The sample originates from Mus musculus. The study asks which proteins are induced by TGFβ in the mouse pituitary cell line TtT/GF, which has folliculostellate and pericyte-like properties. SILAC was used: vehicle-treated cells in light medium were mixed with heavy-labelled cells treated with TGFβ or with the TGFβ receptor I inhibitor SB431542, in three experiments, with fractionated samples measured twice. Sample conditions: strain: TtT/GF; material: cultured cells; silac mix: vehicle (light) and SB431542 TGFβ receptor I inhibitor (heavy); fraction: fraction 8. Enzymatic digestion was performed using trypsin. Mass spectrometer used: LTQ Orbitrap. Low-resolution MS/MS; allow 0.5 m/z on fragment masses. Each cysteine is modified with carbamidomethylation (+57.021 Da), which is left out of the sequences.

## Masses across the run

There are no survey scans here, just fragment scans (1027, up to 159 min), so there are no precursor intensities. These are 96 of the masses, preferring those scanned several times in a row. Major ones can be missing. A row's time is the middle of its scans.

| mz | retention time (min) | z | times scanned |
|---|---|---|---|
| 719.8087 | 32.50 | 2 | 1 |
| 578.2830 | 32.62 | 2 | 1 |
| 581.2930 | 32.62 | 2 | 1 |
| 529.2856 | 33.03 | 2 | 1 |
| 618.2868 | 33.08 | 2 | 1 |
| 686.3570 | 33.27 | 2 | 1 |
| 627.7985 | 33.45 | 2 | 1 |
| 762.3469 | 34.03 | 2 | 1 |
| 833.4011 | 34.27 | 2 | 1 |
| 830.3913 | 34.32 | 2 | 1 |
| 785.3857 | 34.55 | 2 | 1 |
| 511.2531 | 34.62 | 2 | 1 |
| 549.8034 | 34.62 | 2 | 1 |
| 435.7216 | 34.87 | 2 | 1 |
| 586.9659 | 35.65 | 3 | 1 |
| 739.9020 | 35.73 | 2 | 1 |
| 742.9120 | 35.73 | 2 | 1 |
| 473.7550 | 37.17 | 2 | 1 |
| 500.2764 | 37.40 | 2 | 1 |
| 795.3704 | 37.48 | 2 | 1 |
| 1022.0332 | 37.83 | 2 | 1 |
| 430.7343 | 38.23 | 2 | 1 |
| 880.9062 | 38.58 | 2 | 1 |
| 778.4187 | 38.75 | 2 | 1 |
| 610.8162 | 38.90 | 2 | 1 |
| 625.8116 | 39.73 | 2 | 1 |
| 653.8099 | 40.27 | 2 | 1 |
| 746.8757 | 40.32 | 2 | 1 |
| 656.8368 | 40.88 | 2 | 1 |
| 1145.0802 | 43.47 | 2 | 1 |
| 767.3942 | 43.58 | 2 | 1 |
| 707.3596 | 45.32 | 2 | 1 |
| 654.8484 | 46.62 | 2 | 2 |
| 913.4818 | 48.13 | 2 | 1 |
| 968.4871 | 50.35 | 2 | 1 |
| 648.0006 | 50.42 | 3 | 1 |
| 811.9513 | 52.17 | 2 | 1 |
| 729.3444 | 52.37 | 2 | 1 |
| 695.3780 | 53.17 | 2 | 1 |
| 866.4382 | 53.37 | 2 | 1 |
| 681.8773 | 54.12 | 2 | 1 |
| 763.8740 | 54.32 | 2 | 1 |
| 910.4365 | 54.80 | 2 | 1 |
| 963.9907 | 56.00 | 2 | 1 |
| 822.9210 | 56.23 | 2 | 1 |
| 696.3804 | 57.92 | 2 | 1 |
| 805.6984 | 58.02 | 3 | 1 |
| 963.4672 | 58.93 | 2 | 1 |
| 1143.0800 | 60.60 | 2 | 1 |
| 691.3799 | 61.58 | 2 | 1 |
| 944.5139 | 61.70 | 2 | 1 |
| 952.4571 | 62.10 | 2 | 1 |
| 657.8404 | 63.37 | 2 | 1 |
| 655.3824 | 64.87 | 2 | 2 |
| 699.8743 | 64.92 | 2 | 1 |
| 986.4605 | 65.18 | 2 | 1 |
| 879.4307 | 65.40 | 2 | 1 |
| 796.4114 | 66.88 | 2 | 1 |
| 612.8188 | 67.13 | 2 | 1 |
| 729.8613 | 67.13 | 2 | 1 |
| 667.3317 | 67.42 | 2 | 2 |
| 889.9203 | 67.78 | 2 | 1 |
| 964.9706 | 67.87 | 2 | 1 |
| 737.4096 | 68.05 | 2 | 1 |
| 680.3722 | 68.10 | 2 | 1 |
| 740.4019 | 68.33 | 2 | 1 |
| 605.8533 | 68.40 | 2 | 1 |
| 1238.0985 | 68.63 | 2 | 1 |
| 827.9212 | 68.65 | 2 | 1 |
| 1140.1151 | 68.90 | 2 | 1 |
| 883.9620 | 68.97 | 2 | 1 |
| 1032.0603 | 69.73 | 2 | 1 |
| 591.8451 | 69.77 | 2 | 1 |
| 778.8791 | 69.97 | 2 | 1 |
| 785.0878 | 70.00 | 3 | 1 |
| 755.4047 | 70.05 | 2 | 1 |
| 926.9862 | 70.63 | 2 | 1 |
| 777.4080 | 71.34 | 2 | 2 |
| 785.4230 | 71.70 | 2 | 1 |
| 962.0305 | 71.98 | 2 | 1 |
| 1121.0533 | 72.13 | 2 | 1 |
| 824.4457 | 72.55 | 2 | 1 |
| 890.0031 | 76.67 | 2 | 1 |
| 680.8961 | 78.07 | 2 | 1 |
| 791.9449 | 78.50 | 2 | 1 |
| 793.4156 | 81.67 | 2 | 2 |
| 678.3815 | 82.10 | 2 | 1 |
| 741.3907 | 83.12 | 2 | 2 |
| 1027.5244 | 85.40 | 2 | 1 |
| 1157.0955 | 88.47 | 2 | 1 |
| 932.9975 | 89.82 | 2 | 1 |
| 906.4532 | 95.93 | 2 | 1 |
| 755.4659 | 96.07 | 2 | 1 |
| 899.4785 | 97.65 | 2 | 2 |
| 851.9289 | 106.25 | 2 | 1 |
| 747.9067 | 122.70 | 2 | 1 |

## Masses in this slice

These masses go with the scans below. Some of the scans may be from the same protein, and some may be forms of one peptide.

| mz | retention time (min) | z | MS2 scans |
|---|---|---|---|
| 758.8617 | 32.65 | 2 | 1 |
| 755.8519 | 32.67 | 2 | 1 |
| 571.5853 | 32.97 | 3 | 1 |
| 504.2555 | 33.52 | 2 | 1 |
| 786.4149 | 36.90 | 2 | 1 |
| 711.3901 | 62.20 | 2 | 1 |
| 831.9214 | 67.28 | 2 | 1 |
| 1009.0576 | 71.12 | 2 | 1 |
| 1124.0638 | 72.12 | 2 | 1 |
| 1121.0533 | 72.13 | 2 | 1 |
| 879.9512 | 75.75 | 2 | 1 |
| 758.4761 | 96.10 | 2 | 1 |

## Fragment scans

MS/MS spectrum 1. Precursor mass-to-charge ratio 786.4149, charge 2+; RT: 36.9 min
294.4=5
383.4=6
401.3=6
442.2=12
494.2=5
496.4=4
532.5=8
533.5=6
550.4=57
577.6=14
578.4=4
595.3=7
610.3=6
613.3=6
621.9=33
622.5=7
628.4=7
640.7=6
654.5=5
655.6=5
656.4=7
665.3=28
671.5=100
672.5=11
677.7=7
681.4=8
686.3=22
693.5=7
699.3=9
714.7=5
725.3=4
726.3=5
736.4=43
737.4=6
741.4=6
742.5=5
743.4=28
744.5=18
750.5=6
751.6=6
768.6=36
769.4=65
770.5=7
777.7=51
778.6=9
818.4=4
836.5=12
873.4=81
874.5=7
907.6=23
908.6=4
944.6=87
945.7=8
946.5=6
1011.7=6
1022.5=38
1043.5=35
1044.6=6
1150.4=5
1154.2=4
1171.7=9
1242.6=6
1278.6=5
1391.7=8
Putative peptide: ISEQFKASMKQFK - 98%
Labelled peaks:
294.4: y2
532.5: y4-H2O
550.4: y4
621.9: y10++
681.4: y5
686.3: y11++
750.5: y6-H2O
768.6: y6
777.7: precursor-H2O++
873.4: b8-H2O
1022.5: b9
1150.4: b10
1278.6: b11

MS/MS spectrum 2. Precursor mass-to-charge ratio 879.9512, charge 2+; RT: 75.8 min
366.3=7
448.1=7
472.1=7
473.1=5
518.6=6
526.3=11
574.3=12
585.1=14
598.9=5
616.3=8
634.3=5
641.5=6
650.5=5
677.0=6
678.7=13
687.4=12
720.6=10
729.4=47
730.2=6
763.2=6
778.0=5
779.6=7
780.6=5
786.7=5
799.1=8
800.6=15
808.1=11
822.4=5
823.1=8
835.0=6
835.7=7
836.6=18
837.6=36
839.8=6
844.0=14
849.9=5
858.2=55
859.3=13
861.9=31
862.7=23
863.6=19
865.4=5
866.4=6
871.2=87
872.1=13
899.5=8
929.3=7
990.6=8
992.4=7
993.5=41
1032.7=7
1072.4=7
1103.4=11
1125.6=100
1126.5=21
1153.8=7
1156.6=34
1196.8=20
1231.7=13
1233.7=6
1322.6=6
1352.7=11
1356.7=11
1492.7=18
Putative peptide: WDTCAPEVILHAVGGK(+6.02) - 99%
Labelled peaks:
366.3: y4
574.3: y6
598.9: y12++
616.3: b5-H2O
634.3: b5
687.4: y7
720.6: y14-H2O++
729.4: y14++
800.6: y8
871.2: precursor-H2O++
899.5: y9
1072.4: b9
1125.6: y11
1126.5: y11 isotope
1196.8: y12
1322.6: b11
1356.7: y13
1492.7: b13

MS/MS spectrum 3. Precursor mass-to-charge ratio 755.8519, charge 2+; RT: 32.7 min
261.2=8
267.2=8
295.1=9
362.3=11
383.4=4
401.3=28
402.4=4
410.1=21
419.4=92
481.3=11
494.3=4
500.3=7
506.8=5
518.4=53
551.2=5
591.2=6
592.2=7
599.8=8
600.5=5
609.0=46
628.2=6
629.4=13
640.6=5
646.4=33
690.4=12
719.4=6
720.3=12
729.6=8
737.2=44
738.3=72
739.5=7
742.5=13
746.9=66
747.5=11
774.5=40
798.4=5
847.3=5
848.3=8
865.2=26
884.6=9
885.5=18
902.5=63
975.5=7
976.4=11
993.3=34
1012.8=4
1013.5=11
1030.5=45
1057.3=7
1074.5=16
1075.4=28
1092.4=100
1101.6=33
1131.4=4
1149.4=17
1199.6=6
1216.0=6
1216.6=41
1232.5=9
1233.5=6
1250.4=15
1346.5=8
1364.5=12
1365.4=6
Putative peptide: MYDAQQQQVGTNK - 99%
Labelled peaks:
261.2: y2
267.2: a2
295.1: b2
362.3: y3
401.3: y4-H2O
402.4: y4-H2O isotope
410.1: b3
419.4: y4
481.3: b4
500.3: y5-H2O
506.8: y9-H2O++
518.4: y5
551.2: y10++
591.2: b5-H2O
592.2: b5-NH3
599.8: y11-H2O++
609.0: y11++ or b5
628.2: y6-H2O
629.4: y6-NH3
646.4: y6
690.4: y12++
719.4: b6-H2O
720.3: b6-NH3
737.2: b6
746.9: precursor-H2O++
774.5: y7
847.3: b7-H2O
848.3: b7-NH3
865.2: b7
884.6: y8-H2O
885.5: y8-NH3
902.5: y8
975.5: b8-H2O
976.4: b8-NH3
993.3: b8
1013.5: y9-NH3
1030.5: y9
1074.5: b9-H2O
1075.4: b9-NH3
1092.4: b9
1101.6: y10
1131.4: b10-H2O
1149.4: b10
1199.6: y11-NH3
1216.6: y11
1232.5: b11-H2O
1250.4: b11
1346.5: b12-H2O
1364.5: b12
1365.4: b12 isotope

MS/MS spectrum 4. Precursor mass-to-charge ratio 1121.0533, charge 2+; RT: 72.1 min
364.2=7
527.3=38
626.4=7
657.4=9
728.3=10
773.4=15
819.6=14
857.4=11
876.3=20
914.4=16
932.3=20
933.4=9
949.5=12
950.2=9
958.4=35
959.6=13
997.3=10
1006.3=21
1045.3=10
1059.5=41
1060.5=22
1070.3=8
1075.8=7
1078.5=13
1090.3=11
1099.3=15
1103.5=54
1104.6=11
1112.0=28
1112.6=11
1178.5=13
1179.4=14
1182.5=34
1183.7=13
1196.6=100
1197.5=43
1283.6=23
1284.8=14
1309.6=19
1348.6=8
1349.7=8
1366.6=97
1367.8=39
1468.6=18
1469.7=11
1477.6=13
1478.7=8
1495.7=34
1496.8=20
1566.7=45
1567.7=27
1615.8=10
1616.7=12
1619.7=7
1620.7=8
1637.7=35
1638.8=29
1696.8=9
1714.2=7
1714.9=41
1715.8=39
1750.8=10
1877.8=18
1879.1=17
Putative peptide: TELFIAAEGIHTGQFVYCGK - 99%
Labelled peaks:
364.2: y3
527.3: y4
626.4: y5
657.4: b6-H2O
728.3: b7-H2O
773.4: y6
819.6: y15++
857.4: b8-H2O
914.4: b9-H2O
932.3: b9
933.4: b9 isotope
949.5: y17++
958.4: y8
1006.3: y18++
1045.3: b10
1059.5: y9
1060.5: y9 isotope
1070.3: y19++
1112.0: precursor-H2O++
1178.5: y10-H2O
1179.4: y10-NH3
1182.5: b11
1183.7: b11 isotope
1196.6: y10
1197.5: y10 isotope
1283.6: b12
1284.8: b12 isotope
1309.6: y11
1348.6: y12-H2O
1366.6: y12
1367.8: y12 isotope
1468.6: b14
1469.7: b14 isotope
1477.6: y13-H2O
1495.7: y13
1496.8: y13 isotope
1566.7: y14
1567.7: y14 isotope
1615.8: b15
1616.7: b15 isotope
1619.7: y15-H2O
1620.7: y15-NH3
1637.7: y15
1638.8: y15 isotope
1696.8: b16-H2O
1714.9: b16
1715.8: b16 isotope
1750.8: y16
1877.8: b17

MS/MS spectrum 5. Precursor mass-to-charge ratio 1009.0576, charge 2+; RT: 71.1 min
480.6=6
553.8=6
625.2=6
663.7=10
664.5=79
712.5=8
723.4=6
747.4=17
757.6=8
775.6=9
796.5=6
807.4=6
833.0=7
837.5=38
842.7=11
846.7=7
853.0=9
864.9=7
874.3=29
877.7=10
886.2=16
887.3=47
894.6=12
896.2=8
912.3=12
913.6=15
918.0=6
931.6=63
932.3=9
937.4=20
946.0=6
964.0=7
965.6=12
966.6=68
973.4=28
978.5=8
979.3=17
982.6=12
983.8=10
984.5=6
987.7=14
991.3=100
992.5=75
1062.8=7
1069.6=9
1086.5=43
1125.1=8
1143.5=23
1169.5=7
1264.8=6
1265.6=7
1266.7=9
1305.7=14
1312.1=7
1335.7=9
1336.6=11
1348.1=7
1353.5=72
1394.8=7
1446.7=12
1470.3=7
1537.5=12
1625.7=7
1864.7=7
Putative peptide: NVVVTQADQMGPLPSTLIK(+6.02) - 90%
Labelled peaks:
664.5: y6
712.5: b7
853.0: y16++
874.3: y8
913.6: y9-H2O
931.6: y9
937.4: b9-H2O
1062.8: y10
1069.6: b10-NH3
1086.5: b10
1143.5: b11
1305.7: y12
1335.7: b13-H2O
1336.6: b13-NH3
1353.5: b13
1537.5: b15
1864.7: b18

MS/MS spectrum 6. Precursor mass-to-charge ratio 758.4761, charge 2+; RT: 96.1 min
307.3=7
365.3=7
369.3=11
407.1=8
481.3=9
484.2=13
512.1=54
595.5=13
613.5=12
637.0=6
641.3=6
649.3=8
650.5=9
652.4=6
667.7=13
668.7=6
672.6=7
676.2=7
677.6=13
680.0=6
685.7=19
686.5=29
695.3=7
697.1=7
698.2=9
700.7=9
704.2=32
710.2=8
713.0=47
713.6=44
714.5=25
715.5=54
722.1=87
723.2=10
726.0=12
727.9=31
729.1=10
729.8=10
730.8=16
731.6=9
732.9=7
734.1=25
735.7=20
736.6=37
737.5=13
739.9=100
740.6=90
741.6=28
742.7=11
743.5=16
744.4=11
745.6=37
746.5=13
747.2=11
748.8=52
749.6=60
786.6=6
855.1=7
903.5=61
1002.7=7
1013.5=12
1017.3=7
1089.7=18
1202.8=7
Putative peptide: SILLSVPLLVVDNK(+6.02) - 60%
Labelled peaks:
365.3: y3-NH3
481.3: y4
595.5: b6-H2O
613.5: b6
715.5: y13++
749.6: precursor-H2O++
903.5: y8
1002.7: y9
1089.7: y10
1202.8: y11

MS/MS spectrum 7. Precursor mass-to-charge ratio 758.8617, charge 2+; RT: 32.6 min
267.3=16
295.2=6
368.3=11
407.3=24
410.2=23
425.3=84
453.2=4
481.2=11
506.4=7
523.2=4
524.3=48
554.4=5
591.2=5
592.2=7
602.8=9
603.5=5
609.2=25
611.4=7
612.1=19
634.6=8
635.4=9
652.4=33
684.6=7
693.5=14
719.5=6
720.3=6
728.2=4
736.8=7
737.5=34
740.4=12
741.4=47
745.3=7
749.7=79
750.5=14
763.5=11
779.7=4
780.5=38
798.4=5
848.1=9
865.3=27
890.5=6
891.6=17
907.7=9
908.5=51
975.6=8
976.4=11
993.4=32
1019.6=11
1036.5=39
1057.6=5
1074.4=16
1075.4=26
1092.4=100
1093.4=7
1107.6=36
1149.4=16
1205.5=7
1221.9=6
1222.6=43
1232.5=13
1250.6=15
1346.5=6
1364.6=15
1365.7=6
Compared with scan 3, this peptide measures about 6.02 Da heavier. The peaks in common include that scan's b4, b6, b7, b8, b9, b10, b11 and b12. Shifted by that mass: scan 3's y2 to 267.3, y3 to 368.3, y4 to 425.3, y5 to 524.3, y6 to 652.4.
Putative peptide: MYDAQQQQVGTNK(+6.02) - 99%
Labelled peaks:
267.3: y2
295.2: b2
368.3: y3
407.3: y4-H2O
410.2: b3
425.3: y4
453.2: a4
481.2: b4
506.4: y5-H2O
524.3: y5
554.4: y10++
591.2: b5-H2O
592.2: b5-NH3
602.8: y11-H2O++
609.2: b5
612.1: y11++
635.4: y6-NH3
652.4: y6
693.5: y12++
720.3: b6-NH3
737.5: b6
749.7: precursor-H2O++
763.5: y7-NH3
780.5: y7
865.3: b7
890.5: y8-H2O
908.5: y8
976.4: b8-NH3
993.4: b8
1019.6: y9-NH3
1036.5: y9
1074.4: b9-H2O
1075.4: b9-NH3
1092.4: b9
1093.4: b9 isotope
1107.6: y10
1149.4: b10
1205.5: y11-NH3
1222.6: y11
1232.5: b11-H2O
1250.6: b11
1346.5: b12-H2O
1364.6: b12
1365.7: b12 isotope

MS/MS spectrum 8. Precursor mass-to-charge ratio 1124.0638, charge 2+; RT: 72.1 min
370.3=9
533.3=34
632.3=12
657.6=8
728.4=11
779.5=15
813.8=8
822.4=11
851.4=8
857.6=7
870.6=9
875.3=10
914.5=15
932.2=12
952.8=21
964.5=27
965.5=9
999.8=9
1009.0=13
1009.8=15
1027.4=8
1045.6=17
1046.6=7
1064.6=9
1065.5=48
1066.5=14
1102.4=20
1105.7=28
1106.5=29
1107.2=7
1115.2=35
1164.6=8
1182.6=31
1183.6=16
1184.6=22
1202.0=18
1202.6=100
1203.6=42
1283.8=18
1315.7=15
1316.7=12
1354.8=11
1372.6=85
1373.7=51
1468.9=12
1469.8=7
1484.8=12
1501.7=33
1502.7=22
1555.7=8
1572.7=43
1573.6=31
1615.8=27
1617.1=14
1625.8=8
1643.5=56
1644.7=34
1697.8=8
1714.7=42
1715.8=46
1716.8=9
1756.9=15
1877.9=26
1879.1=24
Compared with scan 4, the neutral mass is about 6.02 Da heavier. Shared peaks include that scan's b9, b10, b11, b12, b14, b15, b16 and b17. Moved by the same mass: scan 4's y3 to 370.3, y4 to 533.3, y5 to 632.3, y6 to 779.5, y8 to 964.5.
Putative peptide: TELFIAAEGIHTGQFVYCGK(+6.02) - 99%
Labelled peaks:
370.3: y3
533.3: y4
632.3: y5
728.4: b7-H2O
779.5: y6
822.4: y15++
857.6: b8-H2O
875.3: b8
914.5: b9-H2O
932.2: b9
952.8: y17++
964.5: y8
965.5: y8 isotope
1009.0: y18++
1027.4: b10-H2O
1045.6: b10
1046.6: b10 isotope
1064.6: y19-H2O++
1065.5: y9
1066.5: y9 isotope
1115.2: precursor-H2O++
1164.6: b11-H2O
1182.6: b11
1183.6: b11 isotope
1184.6: y10-H2O
1202.6: y10
1203.6: y10 isotope
1283.8: b12
1315.7: y11
1316.7: y11 isotope
1372.6: y12
1373.7: y12 isotope
1468.9: b14
1469.8: b14 isotope
1501.7: y13
1502.7: y13 isotope
1555.7: y14-NH3
1572.7: y14
1573.6: y14 isotope
1615.8: b15
1625.8: y15-H2O
1643.5: y15
1644.7: y15 isotope
1697.8: b16-NH3
1714.7: b16
1715.8: b16 isotope
1756.9: y16
1877.9: b17

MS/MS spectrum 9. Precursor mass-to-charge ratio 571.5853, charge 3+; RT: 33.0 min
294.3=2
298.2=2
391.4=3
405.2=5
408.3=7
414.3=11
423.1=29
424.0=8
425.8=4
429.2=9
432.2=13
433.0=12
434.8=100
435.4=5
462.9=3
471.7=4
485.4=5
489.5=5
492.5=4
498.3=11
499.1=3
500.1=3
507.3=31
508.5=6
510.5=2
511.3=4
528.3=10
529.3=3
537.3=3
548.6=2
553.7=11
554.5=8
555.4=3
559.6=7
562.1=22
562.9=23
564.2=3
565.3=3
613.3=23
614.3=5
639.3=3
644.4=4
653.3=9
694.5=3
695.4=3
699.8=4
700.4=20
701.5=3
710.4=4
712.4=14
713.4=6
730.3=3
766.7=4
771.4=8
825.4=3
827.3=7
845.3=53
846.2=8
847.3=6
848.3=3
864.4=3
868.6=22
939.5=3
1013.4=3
Putative peptide: GSHCSGSGDPAEYNLR(+6.02) - 99%
Labelled peaks:
294.3: y2
408.3: y3
414.3: b9-H2O++
423.1: b9++
434.8: y7++
471.7: b10++
492.5: y8++
498.3: b11-H2O++
507.3: b11++
562.9: b12-H2O++
653.3: b13++
700.4: y5
701.5: y5 isotope
710.4: b14++
712.4: b8-H2O
713.4: b8-H2O isotope
730.3: b8
771.4: y6
827.3: b9-H2O
845.3: b9
846.2: b9 isotope
868.6: y7
1013.4: b11

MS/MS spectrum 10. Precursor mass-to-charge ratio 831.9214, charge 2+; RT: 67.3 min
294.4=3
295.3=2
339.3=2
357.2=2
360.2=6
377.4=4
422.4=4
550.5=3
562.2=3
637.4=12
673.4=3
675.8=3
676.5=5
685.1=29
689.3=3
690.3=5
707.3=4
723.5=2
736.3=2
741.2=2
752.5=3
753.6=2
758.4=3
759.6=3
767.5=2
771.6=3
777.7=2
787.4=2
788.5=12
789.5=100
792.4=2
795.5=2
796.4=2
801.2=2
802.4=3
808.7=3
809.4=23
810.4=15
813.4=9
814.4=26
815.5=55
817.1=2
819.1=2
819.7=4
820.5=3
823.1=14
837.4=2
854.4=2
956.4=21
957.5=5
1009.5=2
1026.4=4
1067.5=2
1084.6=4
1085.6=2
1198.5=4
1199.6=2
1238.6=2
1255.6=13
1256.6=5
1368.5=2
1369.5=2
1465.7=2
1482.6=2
Putative peptide: FFLGNQFGDSQQLR(+6.02) - 99%
Labelled peaks:
422.4: y3
550.5: y4
562.2: b5-NH3
637.4: y5
675.8: y12-H2O++
685.1: y12++
689.3: b6-H2O
690.3: b6-NH3
707.3: b6
752.5: y6
753.6: y6 isotope
758.4: y13++
809.4: y7
810.4: y7 isotope
823.1: precursor-H2O++
837.4: b7-NH3
854.4: b7
956.4: y8
957.5: y8 isotope
1009.5: b9-NH3
1026.4: b9
1084.6: y9
1085.6: y9 isotope
1198.5: y10
1199.6: y10 isotope
1255.6: y11
1256.6: y11 isotope
1465.7: b13-NH3
1482.6: b13

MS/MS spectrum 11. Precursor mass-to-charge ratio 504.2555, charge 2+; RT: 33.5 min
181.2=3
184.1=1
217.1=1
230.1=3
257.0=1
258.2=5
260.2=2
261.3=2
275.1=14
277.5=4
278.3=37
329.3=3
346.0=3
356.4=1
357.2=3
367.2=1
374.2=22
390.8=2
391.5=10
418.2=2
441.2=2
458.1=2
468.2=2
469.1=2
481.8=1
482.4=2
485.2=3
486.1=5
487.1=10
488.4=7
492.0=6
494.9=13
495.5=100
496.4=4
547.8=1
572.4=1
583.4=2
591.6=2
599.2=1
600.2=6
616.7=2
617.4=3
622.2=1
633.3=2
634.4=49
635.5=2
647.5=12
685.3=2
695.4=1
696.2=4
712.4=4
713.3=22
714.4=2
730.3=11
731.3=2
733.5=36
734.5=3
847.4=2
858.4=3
Putative peptide: CNVENLPR(+6.02) - 99%
Labelled peaks:
181.2: y1
258.2: b2-NH3
275.1: b2
278.3: y2
357.2: b3-NH3
374.2: b3
391.5: y3
485.2: b4-H2O
486.1: b4-NH3
488.4: y4-NH3
495.5: precursor-H2O++
600.2: b5-NH3
634.4: y5
635.5: y5 isotope
712.4: b6-H2O
713.3: b6-NH3
714.4: b6-NH3 isotope
730.3: b6
731.3: b6 isotope
733.5: y6
734.5: y6 isotope

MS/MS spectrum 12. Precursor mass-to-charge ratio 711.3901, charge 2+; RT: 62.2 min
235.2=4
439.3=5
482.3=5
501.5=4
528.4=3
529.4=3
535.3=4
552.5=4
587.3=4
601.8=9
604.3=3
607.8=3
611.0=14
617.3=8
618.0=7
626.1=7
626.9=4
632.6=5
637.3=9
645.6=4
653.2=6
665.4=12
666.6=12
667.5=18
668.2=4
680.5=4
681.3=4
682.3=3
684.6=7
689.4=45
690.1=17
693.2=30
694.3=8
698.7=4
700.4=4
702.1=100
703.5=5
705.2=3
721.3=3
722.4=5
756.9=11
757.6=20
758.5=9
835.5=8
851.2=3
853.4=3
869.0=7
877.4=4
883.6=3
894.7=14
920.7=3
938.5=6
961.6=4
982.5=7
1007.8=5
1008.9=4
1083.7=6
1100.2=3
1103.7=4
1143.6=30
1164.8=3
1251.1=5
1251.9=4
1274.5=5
Putative peptide: AVEDIHGLFSLSK(+6.02) - 99%
Labelled peaks:
528.4: b5
587.3: y5
665.4: b6
700.4: y6
702.1: precursor-H2O++
722.4: b7
757.6: y7
758.5: y7 isotope
835.5: b8
894.7: y8
982.5: b9
1007.8: y9
1008.9: y9 isotope

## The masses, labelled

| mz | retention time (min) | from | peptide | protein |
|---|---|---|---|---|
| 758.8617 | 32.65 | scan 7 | MYDAQQQQVGTNK(+6.02) | Lrp1 |
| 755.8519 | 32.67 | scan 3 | MYDAQQQQVGTNK | Lrp1 |
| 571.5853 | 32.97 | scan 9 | GSHCSGSGDPAEYNLR(+6.02) | Lmna |
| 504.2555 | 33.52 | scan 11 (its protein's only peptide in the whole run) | CNVENLPR(+6.02) | Glg1 (rests on one peptide) |
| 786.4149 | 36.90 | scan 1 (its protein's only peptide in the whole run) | ISEQFKASMKQFK | Zc3hav1 (rests on one peptide) |
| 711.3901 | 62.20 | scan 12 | AVEDIHGLFSLSK(+6.02) | Eif3a |
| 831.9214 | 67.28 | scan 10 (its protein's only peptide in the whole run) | FFLGNQFGDSQQLR(+6.02) | Dst (or a close relative) (rests on one peptide) |
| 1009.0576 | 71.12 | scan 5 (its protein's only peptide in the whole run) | NVVVTQADQMGPLPSTLIK(+6.02) | Txndc15 (rests on one peptide) |
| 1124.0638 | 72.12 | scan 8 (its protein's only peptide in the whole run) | TELFIAAEGIHTGQFVYCGK(+6.02) | Rpl8 (rests on one peptide) |
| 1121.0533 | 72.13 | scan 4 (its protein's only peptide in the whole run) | TELFIAAEGIHTGQFVYCGK | Rpl8 (rests on one peptide) |
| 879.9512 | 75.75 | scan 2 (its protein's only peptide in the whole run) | WDTCAPEVILHAVGGK(+6.02) | Bpnt1 (rests on one peptide) |
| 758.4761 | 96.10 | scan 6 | SILLSVPLLVVDNK(+6.02) (uncertain) | Copa, if the peptide is right |